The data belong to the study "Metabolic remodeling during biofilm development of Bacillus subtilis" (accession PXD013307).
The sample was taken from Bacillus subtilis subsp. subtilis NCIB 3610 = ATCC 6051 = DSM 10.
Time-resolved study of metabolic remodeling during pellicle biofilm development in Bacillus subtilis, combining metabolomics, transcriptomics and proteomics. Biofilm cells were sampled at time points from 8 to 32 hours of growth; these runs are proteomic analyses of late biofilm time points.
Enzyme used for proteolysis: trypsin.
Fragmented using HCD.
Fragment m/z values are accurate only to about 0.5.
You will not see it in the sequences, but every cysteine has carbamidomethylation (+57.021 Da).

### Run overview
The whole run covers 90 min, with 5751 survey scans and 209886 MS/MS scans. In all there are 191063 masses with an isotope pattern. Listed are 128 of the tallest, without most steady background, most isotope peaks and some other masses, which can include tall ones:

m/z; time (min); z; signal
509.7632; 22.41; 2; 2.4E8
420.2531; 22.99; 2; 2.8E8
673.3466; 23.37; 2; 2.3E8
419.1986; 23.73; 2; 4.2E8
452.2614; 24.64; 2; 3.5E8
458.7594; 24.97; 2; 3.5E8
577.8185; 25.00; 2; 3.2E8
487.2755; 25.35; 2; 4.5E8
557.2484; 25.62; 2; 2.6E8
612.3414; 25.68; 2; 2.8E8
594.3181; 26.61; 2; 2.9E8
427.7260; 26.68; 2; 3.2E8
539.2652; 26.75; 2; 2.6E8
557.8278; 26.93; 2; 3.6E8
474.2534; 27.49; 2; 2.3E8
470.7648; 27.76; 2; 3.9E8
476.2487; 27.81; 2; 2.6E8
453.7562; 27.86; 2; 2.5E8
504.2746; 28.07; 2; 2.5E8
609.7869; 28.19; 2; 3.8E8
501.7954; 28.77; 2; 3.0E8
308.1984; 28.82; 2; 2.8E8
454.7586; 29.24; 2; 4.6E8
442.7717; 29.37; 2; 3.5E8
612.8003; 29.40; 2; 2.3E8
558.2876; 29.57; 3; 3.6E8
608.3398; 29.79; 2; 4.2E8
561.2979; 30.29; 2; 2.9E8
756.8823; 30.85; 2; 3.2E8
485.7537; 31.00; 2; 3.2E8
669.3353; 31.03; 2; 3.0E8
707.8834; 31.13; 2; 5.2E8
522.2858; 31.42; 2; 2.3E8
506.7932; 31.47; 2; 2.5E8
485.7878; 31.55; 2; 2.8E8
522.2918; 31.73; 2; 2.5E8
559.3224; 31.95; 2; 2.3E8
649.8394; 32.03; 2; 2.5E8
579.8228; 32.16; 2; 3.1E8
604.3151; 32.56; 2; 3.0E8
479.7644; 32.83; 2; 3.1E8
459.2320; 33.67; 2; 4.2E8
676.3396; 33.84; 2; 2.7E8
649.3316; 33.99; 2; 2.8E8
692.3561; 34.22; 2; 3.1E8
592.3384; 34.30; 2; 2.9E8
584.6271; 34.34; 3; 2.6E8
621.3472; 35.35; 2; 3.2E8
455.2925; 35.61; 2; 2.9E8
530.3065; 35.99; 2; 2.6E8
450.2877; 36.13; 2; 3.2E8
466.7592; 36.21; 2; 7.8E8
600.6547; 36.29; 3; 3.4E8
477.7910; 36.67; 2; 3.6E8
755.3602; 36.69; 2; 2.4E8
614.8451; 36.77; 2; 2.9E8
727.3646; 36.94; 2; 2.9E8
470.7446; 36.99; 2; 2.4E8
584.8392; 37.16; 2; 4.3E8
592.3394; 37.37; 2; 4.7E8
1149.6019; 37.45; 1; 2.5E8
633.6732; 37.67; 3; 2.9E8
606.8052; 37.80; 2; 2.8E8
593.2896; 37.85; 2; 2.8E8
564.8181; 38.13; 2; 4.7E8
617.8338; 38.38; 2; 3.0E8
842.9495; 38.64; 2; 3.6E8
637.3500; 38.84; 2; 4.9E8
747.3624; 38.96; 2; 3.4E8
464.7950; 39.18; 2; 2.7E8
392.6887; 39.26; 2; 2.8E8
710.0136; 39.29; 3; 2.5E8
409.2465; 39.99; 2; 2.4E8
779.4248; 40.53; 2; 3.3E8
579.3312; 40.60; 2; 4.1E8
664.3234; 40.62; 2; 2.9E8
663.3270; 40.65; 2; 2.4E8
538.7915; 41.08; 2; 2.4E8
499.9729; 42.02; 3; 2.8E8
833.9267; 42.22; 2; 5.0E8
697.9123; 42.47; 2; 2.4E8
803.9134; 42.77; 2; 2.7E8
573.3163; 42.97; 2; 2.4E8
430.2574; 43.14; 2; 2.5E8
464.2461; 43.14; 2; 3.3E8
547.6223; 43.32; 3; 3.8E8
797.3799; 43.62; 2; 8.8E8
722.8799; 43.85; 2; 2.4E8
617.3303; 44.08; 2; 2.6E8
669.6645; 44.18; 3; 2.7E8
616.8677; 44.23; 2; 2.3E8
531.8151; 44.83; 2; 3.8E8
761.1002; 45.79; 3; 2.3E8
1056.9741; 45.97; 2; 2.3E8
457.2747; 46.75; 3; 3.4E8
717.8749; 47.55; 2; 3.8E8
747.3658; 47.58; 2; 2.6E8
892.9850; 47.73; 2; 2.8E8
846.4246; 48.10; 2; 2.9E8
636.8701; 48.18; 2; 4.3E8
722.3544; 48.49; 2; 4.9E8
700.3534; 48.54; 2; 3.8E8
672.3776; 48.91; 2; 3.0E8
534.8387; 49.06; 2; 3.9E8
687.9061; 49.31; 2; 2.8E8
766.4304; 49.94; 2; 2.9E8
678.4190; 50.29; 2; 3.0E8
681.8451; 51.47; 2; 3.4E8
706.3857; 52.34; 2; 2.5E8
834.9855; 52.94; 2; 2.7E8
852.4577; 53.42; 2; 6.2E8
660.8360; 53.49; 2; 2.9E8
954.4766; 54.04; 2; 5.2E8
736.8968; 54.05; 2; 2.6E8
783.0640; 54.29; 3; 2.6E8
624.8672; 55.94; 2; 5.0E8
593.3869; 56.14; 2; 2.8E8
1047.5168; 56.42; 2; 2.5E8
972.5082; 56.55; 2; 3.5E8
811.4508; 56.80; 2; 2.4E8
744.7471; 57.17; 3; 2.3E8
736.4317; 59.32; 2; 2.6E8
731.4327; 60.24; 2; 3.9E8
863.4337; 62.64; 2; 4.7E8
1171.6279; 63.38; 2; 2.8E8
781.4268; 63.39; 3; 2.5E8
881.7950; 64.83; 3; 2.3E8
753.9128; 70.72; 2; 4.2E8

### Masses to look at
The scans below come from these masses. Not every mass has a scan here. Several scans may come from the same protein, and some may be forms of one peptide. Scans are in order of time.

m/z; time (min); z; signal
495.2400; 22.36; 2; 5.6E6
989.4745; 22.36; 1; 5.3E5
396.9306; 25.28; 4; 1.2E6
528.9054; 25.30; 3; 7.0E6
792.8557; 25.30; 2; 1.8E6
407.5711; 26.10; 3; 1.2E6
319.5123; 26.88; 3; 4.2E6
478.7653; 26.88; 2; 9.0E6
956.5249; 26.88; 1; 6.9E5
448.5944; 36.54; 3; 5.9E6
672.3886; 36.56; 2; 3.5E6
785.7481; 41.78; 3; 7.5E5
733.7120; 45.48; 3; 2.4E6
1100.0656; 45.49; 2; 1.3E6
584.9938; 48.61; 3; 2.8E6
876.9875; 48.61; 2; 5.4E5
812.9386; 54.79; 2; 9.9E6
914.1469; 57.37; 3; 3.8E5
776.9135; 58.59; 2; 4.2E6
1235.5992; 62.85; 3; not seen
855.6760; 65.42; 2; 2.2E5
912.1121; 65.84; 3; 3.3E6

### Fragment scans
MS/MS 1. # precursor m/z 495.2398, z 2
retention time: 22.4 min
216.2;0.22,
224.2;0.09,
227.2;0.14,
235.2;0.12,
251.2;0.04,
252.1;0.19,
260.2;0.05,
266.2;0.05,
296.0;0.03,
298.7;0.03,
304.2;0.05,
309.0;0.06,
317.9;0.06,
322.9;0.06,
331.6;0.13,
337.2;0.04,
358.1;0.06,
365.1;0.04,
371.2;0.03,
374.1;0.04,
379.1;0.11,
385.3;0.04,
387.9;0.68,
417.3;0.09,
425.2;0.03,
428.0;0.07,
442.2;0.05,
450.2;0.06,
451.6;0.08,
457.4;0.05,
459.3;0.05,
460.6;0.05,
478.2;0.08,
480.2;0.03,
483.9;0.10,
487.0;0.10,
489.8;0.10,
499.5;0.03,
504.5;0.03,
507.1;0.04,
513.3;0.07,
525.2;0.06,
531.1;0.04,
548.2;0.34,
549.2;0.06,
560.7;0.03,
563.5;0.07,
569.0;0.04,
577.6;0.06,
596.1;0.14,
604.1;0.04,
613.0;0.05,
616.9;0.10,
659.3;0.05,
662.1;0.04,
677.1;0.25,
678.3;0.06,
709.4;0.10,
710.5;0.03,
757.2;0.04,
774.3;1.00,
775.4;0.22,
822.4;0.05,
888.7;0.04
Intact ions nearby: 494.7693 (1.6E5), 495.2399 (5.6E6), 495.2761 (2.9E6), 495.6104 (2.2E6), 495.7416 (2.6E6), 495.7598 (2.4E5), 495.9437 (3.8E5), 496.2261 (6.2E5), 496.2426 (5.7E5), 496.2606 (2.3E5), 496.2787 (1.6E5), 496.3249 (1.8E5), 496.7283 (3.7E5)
Hits: {"TNPEMIER": "99%"}
What each peak is: 304.2: y2; 417.3: y3; 548.2: y4; 677.1: y5; 774.3: y6; 387.9: y6 2+; 216.2: b2; 442.2: b4; 659.3: y5-H2O; 296.0: b3-NH3; 549.2: y4 isotope; 678.3: y5 isotope; 775.4: y6 isotope

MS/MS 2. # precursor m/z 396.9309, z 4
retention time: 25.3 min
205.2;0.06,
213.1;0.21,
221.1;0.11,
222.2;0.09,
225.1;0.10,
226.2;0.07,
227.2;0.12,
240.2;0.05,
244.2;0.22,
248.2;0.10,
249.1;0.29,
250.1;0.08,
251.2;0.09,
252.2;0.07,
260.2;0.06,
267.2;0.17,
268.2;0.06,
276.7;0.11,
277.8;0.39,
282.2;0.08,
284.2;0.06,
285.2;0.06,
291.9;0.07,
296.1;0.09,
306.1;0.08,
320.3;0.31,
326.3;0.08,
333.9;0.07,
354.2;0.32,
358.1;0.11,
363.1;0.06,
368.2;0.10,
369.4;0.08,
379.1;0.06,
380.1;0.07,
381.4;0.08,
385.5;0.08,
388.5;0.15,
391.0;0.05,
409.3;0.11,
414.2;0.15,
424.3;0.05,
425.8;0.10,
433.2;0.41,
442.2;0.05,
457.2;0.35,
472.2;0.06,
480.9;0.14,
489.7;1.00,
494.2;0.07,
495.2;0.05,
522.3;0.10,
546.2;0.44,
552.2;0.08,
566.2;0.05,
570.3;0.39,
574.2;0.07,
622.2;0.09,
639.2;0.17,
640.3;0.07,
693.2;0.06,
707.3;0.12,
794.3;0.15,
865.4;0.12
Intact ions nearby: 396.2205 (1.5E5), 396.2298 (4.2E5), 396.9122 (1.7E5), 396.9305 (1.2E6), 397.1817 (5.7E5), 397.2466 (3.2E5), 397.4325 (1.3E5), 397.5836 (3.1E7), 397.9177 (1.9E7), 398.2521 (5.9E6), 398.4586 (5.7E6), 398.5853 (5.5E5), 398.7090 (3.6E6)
Hits: {"EHFWNTMSGHNPK": "99%"}
What each peak is: 244.2: y2; 248.2: y4 2+; 552.2: y5; 276.7: y5 2+; 639.2: y6; 320.3: y6 2+; 267.2: b2; 414.2: b3; 249.1: b2-H2O; 640.3: y6 isotope

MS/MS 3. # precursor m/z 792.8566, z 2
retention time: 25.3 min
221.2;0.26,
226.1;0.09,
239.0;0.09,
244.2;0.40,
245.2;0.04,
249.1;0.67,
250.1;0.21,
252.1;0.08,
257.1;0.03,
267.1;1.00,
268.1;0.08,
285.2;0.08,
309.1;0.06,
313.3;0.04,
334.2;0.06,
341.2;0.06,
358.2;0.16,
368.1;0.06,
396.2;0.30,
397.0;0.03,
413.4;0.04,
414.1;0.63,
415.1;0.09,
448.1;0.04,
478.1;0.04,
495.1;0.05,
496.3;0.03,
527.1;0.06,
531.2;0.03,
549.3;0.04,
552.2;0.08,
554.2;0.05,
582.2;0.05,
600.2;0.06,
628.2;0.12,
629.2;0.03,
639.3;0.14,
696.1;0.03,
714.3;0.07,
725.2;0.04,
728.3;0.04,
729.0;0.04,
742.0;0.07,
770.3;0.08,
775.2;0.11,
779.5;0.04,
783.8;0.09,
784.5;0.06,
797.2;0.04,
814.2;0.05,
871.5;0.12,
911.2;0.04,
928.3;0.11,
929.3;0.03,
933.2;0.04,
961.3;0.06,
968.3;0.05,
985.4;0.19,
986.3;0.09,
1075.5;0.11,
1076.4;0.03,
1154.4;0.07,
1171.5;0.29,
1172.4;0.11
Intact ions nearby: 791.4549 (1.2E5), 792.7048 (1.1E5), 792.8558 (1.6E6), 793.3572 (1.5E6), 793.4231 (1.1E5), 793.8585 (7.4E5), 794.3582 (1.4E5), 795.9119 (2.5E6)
Same neutral mass as scan 2, at another charge and at about the same time. Shared peaks include scan 2's b2, b3, y2, y5 and y6.
Hits: {"EHFWNTMSGHNPK": "99%"}
What each peak is: 244.2: y2; 358.2: y3; 495.1: y4; 552.2: y5; 639.3: y6; 770.3: y7; 871.5: y8; 985.4: y9; 1171.5: y10; 267.1: b2; 414.1: b3; 600.2: b4; 714.3: b5; 226.1: y2-H2O; 341.2: y3-NH3; 478.1: y4-NH3; 968.3: y9-NH3; 249.1: b2-H2O; 396.2: b3-H2O; 582.2: b4-H2O; 696.1: b5-H2O; 797.2: b6-H2O; 928.3: b7-H2O; 239.0: a2; 783.8: precursor-H2O 2+; 397.0: b3-H2O isotope; 415.1: b3 isotope; 986.3: y9 isotope; 1172.4: y10 isotope

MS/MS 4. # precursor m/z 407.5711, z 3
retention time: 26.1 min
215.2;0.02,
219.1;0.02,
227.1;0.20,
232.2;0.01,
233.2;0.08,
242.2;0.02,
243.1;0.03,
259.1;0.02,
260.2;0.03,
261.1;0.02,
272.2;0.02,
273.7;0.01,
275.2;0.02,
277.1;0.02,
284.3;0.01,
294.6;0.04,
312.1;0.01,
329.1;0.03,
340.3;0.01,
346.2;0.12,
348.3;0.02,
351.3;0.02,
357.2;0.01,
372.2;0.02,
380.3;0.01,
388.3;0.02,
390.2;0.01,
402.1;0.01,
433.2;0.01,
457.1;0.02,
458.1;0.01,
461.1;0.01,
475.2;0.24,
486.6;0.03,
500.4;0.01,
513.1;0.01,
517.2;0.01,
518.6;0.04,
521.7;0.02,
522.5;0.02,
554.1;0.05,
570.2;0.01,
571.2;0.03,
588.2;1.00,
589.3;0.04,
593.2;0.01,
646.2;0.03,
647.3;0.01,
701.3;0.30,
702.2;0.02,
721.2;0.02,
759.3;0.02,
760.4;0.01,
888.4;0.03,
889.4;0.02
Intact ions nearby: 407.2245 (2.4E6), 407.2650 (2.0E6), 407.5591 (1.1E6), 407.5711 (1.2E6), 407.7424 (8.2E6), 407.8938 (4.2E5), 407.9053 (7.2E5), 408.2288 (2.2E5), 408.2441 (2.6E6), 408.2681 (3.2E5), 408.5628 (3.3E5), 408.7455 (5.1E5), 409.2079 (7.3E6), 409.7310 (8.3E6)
Hits: unknown

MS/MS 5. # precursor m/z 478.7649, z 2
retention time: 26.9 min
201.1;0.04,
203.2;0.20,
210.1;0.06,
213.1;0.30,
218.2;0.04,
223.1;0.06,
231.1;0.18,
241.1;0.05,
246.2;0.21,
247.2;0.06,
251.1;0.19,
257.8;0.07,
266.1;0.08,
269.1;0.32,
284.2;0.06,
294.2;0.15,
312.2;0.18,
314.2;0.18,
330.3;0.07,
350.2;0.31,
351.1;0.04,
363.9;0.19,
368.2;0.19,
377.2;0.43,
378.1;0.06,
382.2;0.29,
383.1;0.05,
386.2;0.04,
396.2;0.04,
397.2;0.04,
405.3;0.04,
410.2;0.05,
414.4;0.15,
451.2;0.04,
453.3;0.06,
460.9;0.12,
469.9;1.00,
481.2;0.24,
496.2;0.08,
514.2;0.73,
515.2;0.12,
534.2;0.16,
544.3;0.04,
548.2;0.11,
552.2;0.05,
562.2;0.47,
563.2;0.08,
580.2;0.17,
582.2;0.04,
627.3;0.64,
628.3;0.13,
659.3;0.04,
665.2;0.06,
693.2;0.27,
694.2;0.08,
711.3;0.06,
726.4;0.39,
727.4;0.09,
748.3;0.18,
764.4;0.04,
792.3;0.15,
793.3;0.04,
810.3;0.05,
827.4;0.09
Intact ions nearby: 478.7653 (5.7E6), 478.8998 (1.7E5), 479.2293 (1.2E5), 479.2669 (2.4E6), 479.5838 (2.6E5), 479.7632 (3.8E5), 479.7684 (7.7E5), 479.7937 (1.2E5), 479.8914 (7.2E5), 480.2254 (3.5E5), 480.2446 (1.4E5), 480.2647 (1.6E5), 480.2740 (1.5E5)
Hits: {"ETVLHMVK": "99%"}
What each peak is: 246.2: y2; 377.2: y3; 514.2: y4; 627.3: y5; 314.2: y5 2+; 726.4: y6; 363.9: y6 2+; 827.4: y7; 414.4: y7 2+; 231.1: b2; 580.2: b5; 711.3: b6; 496.2: y4-H2O; 213.1: b2-H2O; 312.2: b3-H2O; 562.2: b5-H2O; 693.2: b6-H2O; 792.3: b7-H2O; 203.2: a2; 469.9: precursor-H2O 2+; 378.1: y3 isotope; 515.2: y4 isotope; 563.2: b5-H2O isotope; 628.3: y5 isotope; 694.2: b6-H2O isotope; 727.4: y6 isotope; 793.3: b7-H2O isotope

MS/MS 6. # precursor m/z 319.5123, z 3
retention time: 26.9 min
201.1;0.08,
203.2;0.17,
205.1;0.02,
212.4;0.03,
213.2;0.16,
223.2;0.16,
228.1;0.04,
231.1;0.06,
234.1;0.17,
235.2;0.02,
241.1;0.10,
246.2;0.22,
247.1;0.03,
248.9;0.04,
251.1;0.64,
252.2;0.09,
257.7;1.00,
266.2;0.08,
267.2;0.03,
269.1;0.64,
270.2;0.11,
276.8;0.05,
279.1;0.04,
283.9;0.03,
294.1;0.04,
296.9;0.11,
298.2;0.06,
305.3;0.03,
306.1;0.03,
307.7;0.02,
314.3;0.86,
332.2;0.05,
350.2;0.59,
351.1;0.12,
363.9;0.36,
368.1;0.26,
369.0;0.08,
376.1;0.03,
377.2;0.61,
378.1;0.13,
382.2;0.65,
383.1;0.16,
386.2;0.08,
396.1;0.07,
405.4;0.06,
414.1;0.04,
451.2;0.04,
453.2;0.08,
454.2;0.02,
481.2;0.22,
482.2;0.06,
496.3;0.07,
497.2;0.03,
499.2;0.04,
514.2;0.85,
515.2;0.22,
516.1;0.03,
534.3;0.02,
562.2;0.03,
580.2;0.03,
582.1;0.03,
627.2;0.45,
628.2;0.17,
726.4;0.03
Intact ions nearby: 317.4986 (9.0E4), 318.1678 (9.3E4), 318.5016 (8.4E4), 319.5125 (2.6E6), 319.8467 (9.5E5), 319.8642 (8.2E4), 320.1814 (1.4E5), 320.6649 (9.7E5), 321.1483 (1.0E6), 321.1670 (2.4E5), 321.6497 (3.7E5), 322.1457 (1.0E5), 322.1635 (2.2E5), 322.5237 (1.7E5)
The same neutral mass as scan 5, in a different charge state and at about the same time. Recurring here: scan 5's y2, y3, y4, y5, y5 2+, y6, y6 2+ and y7 2+.
Hits: {"ETVLHMVK": "99%"}
What each peak is: 246.2: y2; 377.2: y3; 514.2: y4; 257.7: y4 2+; 627.2: y5; 314.3: y5 2+; 726.4: y6; 363.9: y6 2+; 414.1: y7 2+; 231.1: b2; 580.2: b5; 213.2: b4-H2O 2+ or b2-H2O; 378.1: y3 isotope; 515.2: y4 isotope; 628.2: y5 isotope

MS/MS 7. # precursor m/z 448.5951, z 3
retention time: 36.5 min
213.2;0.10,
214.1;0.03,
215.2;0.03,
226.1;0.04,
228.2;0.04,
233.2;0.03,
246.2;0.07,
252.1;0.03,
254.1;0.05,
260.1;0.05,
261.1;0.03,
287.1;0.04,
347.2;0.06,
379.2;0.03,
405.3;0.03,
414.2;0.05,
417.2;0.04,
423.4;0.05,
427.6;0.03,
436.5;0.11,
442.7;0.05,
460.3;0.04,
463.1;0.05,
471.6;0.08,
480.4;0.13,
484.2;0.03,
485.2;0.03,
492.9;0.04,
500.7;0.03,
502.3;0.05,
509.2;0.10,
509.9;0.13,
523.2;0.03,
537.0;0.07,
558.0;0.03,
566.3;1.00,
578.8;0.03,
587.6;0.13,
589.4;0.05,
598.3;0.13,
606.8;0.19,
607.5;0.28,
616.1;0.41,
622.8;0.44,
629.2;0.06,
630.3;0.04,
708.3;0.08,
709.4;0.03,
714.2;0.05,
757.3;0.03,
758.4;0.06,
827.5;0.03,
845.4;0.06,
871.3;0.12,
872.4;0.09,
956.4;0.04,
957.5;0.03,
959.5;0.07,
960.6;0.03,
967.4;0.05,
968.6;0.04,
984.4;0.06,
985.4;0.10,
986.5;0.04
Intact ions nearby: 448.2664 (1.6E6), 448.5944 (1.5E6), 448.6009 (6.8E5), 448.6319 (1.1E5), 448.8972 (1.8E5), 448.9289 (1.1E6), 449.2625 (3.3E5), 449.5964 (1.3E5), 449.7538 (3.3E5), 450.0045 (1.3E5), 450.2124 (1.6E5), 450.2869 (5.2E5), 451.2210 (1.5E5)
Hits: {"LGTINHTFLTVK": "99%"}
What each peak is: 246.2: y2; 347.2: y3; 460.3: y4; 708.3: y6; 845.4: y7; 423.4: y7 2+; 959.5: y8; 480.4: y8 2+; 587.6: y10 2+; 616.1: y11 2+; 606.8: y11-H2O 2+; 254.1: b3-H2O; 607.5: y5 or y11-NH3 2+; 709.4: y6 isotope; 960.6: y8 isotope

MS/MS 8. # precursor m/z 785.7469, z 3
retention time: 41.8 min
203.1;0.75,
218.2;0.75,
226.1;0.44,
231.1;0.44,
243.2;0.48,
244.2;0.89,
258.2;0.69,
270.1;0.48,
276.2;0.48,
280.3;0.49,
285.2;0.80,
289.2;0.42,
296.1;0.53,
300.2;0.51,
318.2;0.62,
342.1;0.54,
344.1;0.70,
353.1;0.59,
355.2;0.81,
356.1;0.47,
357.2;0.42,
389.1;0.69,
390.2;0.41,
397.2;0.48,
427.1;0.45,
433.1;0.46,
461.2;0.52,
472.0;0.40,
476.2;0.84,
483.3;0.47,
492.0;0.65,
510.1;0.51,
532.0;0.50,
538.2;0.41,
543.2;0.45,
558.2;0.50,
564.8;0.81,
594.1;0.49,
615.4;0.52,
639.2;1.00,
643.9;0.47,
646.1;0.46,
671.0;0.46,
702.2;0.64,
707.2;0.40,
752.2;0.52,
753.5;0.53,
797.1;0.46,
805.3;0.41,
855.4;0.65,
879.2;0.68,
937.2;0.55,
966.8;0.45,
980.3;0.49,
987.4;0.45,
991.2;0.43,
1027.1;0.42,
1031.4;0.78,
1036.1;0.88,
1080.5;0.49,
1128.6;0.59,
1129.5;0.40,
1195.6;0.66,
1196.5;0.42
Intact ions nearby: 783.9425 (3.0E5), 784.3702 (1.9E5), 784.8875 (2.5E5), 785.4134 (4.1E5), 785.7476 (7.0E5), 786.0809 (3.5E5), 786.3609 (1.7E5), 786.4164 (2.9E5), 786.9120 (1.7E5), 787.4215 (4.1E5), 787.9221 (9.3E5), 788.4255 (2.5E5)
Hits: {"KGSTITYEFTVPTLDGSPSAKR": "90%"}
What each peak is: 461.2: y4; 558.2: y5; 702.2: y7; 1031.4: y10; 244.2: b5 2+; 1027.1: b20 2+; 564.8: y11 2+ or b10 2+; 1128.6: y11 or b10

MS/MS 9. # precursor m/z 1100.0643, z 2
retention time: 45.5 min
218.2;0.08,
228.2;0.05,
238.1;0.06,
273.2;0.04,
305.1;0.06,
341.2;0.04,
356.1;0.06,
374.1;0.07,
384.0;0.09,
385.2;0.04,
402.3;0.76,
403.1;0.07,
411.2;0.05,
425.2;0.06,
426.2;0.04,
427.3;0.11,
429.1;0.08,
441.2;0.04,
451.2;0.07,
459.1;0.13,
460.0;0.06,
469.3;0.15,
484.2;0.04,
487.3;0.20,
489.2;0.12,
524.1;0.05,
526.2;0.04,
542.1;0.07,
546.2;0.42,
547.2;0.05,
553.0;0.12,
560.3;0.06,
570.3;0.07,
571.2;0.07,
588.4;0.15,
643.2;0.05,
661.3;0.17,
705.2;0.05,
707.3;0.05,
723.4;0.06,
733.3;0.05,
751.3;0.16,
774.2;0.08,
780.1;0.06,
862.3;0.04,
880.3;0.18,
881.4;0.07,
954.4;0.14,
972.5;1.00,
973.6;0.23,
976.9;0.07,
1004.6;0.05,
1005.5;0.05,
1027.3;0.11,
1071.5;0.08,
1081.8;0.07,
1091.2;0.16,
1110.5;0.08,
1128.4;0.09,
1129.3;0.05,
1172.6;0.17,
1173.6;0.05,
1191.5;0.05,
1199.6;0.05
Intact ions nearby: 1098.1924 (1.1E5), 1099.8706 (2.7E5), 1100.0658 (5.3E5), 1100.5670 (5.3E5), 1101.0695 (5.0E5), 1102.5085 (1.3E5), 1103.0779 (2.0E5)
Compared with scan 8, the neutral mass is about 156.10 Da lighter. Moved by the same mass: scan 8's y4 to 305.1 (y3 here), y5 to 402.3 (y4 here), y7 to 546.2 (y6 here).
Hits: {"KGSTITYEFTVPTLDGSPSAK": "99%"}
What each peak is: 218.2: y2; 305.1: y3; 402.3: y4; 489.2: y5; 546.2: y6; 661.3: y7; 774.2: y8; 972.5: y10; 1071.5: y11; 1172.6: y12; 273.2: b3; 374.1: b4; 487.3: b5; 588.4: b6; 751.3: b7; 880.3: b8; 1027.3: b9; 1128.4: b10; 384.0: y4-H2O; 643.2: y7-H2O; 954.4: y10-H2O; 356.1: b4-H2O; 469.3: b5-H2O; 570.3: b6-H2O; 571.2: b6-NH3; 733.3: b7-H2O; 862.3: b8-H2O; 1110.5: b10-H2O; 459.1: a5; 560.3: a6; 723.4: a7; 1199.6: a11; 1091.2: precursor-H2O 2+; 403.1: y4 isotope; 547.2: y6 isotope; 881.4: b8 isotope; 973.6: y10 isotope; 1129.3: b10 isotope; 1173.6: y12 isotope

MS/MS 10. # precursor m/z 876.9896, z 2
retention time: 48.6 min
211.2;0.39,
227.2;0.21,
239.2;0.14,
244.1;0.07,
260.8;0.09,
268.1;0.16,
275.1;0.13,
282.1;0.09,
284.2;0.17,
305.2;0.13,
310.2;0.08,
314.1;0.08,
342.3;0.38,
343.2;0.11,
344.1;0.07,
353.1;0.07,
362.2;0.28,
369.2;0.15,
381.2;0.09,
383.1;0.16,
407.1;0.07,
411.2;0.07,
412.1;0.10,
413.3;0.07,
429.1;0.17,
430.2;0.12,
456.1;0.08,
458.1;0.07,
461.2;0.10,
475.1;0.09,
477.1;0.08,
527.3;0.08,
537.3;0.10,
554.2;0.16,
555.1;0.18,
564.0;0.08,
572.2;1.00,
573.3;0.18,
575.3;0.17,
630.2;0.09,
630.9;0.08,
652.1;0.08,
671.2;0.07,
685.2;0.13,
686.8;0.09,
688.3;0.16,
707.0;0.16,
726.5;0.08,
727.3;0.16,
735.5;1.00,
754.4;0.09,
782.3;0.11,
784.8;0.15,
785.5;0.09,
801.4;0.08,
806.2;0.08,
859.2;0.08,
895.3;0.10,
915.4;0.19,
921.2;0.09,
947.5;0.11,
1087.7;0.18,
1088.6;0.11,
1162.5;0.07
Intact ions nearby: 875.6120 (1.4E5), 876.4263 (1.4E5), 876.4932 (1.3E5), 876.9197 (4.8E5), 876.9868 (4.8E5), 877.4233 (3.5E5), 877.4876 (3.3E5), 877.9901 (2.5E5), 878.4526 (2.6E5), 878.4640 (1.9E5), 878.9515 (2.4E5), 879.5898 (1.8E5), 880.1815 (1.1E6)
Hits: {"LAVPIGDGDNLLNWKK": "99%"}
What each peak is: 275.1: y2; 461.2: y3; 575.3: y4; 688.3: y5; 801.4: y6; 915.4: y7; 1087.7: y9; 630.2: y11 2+; 686.8: y12 2+; 735.5: y13 2+; 284.2: b3; 381.2: b4; 671.2: y5-NH3; 726.5: y13-H2O 2+; 353.1: a4; 1088.6: y9 isotope

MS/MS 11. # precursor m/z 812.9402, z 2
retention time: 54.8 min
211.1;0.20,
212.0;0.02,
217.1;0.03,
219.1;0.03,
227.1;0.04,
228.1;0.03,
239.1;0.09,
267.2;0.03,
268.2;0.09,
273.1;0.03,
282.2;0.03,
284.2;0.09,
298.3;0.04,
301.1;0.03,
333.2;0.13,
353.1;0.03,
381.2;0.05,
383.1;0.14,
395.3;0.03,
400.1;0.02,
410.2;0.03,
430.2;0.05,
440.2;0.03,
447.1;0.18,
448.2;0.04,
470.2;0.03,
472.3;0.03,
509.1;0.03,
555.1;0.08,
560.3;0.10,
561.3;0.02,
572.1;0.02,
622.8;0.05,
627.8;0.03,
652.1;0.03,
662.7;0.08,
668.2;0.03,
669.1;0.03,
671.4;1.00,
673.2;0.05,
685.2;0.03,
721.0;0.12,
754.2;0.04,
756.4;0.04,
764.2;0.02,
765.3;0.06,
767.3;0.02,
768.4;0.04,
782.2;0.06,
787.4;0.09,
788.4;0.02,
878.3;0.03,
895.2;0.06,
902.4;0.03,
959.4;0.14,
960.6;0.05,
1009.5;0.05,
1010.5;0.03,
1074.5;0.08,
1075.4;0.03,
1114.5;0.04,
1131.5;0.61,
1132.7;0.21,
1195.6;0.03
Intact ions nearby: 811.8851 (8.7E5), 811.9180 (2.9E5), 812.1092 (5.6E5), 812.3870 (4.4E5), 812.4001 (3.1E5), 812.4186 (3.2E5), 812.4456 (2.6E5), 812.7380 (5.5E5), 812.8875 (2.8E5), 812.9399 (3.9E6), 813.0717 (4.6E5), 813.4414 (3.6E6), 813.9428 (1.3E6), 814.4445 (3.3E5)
Relative to scan 10, this peptide measures about 128.10 Da lighter. The peaks in common include scan 10's b3 and b4. Moved by the same mass: that scan's y3 to 333.2 (y2 here), y4 to 447.1 (y3 here), y5 to 560.3 (y4 here), y6 to 673.2 (y5 here), y7 to 787.4 (y6 here).
Hits: {"LAVPIGDGDNLLNWK": "99%"}
What each peak is: 333.2: y2; 447.1: y3; 560.3: y4; 673.2: y5; 787.4: y6; 902.4: y7; 959.4: y8; 1074.5: y9; 1131.5: y10; 622.8: y11 2+; 671.4: y12 2+; 721.0: y13 2+; 756.4: y14 2+; 284.2: b3; 381.2: b4; 430.2: y3-NH3; 1114.5: y10-NH3; 448.2: y3 isotope; 561.3: y4 isotope; 788.4: y6 isotope; 960.6: y8 isotope; 1075.4: y9 isotope; 1132.7: y10 isotope

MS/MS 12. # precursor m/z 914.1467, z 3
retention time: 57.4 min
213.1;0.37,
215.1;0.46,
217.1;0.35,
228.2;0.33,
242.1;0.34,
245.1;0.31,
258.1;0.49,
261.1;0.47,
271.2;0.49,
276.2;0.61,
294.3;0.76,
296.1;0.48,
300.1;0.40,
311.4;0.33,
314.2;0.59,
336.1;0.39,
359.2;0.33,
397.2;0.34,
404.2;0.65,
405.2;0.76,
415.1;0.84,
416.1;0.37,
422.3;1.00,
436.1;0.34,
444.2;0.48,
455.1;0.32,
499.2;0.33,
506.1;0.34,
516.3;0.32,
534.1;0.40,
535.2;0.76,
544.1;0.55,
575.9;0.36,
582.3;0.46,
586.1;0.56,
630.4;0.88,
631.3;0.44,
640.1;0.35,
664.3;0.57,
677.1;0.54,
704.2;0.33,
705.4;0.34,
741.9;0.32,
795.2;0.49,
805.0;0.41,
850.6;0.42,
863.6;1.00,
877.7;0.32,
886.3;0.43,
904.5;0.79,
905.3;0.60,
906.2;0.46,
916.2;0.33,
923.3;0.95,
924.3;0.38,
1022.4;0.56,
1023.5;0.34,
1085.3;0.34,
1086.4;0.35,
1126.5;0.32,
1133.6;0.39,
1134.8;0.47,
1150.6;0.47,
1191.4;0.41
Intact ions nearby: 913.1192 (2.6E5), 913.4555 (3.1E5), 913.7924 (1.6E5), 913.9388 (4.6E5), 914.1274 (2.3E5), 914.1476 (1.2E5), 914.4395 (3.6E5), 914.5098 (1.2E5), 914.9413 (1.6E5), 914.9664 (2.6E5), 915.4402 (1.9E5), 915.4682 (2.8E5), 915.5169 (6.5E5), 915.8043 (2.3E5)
Hits: unassigned

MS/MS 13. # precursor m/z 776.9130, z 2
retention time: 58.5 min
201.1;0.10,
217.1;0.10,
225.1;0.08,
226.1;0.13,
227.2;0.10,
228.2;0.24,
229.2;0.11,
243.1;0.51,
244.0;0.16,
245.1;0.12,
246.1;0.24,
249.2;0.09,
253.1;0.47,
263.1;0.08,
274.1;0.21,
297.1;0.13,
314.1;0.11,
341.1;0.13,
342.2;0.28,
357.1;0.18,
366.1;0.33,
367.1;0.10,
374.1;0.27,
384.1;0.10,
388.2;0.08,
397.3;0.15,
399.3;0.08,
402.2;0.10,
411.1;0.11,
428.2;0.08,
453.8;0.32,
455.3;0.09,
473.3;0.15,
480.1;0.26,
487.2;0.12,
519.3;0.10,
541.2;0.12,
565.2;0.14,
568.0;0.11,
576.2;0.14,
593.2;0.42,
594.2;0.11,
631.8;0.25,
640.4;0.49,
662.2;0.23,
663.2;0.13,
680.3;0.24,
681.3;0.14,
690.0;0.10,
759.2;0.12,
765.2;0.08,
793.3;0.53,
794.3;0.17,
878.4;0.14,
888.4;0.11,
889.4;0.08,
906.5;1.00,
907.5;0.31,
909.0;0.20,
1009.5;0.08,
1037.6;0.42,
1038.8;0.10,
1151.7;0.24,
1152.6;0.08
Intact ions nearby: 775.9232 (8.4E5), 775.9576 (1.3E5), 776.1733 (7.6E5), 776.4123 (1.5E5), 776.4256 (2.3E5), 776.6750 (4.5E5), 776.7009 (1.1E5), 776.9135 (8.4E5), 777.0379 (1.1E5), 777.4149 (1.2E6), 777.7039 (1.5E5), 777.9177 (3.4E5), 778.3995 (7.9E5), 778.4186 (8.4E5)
Hits: {"DHINLSLLMNQVGV": "99%"}
What each peak is: 274.1: y3; 402.2: y4; 253.1: b2; 366.1: b3; 480.1: b4; 593.2: b5; 680.3: b6; 793.3: b7; 397.3: b7 2+; 906.5: b8; 453.8: b8 2+; 1037.6: b9; 1151.7: b10; 640.4: b11 2+; 690.0: b12 2+; 384.1: y4-H2O; 428.2: y8-H2O 2+; 576.2: b5-NH3; 888.4: b8-H2O; 225.1: a2; 565.2: a5; 765.2: a7; 1009.5: a9; 367.1: b3 isotope; 594.2: b5 isotope; 681.3: b6 isotope; 794.3: b7 isotope; 907.5: b8 isotope; 1038.8: b9 isotope; 1152.6: b10 isotope

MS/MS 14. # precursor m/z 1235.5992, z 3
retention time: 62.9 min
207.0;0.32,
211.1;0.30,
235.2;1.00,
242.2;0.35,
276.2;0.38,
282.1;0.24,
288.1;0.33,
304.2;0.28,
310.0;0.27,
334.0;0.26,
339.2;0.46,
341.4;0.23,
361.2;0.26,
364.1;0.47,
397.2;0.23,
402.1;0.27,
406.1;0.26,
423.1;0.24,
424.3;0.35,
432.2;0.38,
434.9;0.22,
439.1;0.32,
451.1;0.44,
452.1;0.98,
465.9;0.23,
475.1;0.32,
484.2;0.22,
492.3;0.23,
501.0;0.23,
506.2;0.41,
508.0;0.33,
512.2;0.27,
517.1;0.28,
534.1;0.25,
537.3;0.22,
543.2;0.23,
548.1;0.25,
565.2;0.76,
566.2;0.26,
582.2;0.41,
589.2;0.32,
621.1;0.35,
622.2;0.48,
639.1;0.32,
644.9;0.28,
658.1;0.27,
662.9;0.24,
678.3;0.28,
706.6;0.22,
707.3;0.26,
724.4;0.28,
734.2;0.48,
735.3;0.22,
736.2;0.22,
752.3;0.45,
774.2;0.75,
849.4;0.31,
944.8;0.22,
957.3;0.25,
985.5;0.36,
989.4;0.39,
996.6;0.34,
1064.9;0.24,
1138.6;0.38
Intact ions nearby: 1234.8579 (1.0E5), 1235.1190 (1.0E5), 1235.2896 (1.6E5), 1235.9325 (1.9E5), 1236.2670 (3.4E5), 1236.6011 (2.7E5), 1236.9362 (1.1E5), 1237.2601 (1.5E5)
Relative to scan 1, the neutral mass is about 2715.31 Da heavier. The peaks in common include scan 1's y2, y4 and y6.
Hits: {"YAESMGLPIAGIIINGISDSPDEDEKTNPEMIER": "90%"}
What each peak is: 304.2: y2; 548.1: y4; 339.2: y5 2+; 774.2: y6; 989.4: y8; 996.6: y17 2+; 1138.6: y20 2+; 985.5: y27 3+; 235.2: b2; 364.1: b3; 451.1: b4; 582.2: b5; 639.1: b6; 752.3: b7; 849.4: b8; 207.0: a2; 724.4: a7

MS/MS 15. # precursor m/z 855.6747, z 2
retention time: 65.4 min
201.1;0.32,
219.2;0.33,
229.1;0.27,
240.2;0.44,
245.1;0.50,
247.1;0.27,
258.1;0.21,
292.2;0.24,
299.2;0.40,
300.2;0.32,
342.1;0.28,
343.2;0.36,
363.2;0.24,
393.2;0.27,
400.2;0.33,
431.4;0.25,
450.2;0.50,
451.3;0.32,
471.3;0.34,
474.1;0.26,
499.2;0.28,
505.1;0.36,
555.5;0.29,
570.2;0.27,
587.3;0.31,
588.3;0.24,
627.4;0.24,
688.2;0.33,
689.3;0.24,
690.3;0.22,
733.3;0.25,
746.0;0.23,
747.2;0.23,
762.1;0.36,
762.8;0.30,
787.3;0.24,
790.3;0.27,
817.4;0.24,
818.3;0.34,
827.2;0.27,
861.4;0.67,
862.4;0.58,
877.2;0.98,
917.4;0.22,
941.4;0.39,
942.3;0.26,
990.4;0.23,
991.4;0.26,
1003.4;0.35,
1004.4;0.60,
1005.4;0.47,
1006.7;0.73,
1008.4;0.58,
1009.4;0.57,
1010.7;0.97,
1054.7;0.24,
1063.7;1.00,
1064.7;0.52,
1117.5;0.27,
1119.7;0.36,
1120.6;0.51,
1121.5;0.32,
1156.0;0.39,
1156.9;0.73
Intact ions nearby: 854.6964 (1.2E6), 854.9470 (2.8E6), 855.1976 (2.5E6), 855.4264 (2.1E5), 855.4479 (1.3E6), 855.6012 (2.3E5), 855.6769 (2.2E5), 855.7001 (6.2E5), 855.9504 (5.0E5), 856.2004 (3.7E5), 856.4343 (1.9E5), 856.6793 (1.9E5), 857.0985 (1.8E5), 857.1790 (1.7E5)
Hits: no peptide assigned

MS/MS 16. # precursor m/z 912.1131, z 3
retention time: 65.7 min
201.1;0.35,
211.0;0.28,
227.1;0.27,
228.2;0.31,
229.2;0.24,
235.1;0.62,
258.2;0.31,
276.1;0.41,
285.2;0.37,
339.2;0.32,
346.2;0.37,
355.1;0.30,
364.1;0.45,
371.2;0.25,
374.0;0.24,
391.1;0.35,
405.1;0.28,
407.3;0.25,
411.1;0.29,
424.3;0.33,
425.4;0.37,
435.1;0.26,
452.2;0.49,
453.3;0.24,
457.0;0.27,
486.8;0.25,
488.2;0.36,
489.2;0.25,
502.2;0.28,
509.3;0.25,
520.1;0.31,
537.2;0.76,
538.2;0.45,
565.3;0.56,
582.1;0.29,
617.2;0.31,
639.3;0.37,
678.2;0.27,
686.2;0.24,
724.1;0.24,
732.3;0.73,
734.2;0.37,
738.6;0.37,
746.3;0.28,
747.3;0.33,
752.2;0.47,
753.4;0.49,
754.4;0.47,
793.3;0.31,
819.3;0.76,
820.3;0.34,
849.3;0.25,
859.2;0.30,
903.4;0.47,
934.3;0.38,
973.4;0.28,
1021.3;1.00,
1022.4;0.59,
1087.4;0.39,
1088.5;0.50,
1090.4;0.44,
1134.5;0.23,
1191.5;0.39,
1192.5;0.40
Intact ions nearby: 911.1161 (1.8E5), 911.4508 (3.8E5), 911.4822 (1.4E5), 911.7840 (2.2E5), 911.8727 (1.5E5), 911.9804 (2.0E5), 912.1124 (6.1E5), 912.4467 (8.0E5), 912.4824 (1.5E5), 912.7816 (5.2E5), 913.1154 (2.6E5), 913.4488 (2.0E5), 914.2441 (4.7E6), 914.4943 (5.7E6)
Against scan 14, the neutral mass is about 970.46 Da lighter. Shared peaks include that scan's b2, b3, b5 and b8.
Hits: {"YAESMGLPIAGIIINGISDSPDEDEK": "99%"}
What each peak is: 276.1: y2; 391.1: y3; 520.1: y4; 732.3: y6; 819.3: y7; 934.3: y8; 1021.3: y9; 1134.5: y10; 1191.5: y11; 235.1: b2; 364.1: b3; 582.1: b5; 849.3: b8; 502.2: y4-H2O; 820.3: y7 isotope; 1022.4: y9 isotope

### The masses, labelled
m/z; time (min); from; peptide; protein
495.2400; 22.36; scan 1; TNPEMIER; bioD
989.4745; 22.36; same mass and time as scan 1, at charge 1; TNPEMIER; bioD
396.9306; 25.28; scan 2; EHFWNTMSGHNPK; yoeB
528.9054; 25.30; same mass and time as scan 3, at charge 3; EHFWNTMSGHNPK; yoeB
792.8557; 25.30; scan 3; EHFWNTMSGHNPK; yoeB
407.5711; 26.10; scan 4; no label; -
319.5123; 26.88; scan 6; ETVLHMVK; bioD
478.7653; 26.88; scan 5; ETVLHMVK; bioD
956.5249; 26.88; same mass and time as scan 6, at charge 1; ETVLHMVK; bioD
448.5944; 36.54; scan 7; LGTINHTFLTVK; bioD
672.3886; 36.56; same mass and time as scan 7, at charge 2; LGTINHTFLTVK; bioD
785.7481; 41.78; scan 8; KGSTITYEFTVPTLDGSPSAKR; yoeB
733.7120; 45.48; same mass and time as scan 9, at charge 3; KGSTITYEFTVPTLDGSPSAK; yoeB
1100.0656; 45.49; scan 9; KGSTITYEFTVPTLDGSPSAK; yoeB
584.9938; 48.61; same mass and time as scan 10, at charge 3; LAVPIGDGDNLLNWKK; yoeB
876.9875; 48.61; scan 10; LAVPIGDGDNLLNWKK; yoeB
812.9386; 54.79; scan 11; LAVPIGDGDNLLNWK; yoeB
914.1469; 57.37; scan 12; no label; -
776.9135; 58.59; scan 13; DHINLSLLMNQVGV; bioD
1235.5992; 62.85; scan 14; YAESMGLPIAGIIINGISDSPDEDEKTNPEMIER; bioD
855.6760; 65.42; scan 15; no label; -
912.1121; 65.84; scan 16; YAESMGLPIAGIIINGISDSPDEDEK; bioD

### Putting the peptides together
- Scans 1, 5, 6, 7, 13, 14 and 16: 6 peptides of ATP-dependent dethiobiotin synthetase BioD (bioD, P53558). These scans cover residues 146-191 and 210-231 of its 231 residues.
- Scans 2, 3, 8, 9, 10 and 11: 5 peptides of Uncharacterized protein YoeB (yoeB, O34841). These scans cover residues 44-56, 116-131 and 140-161 of its 181 residues.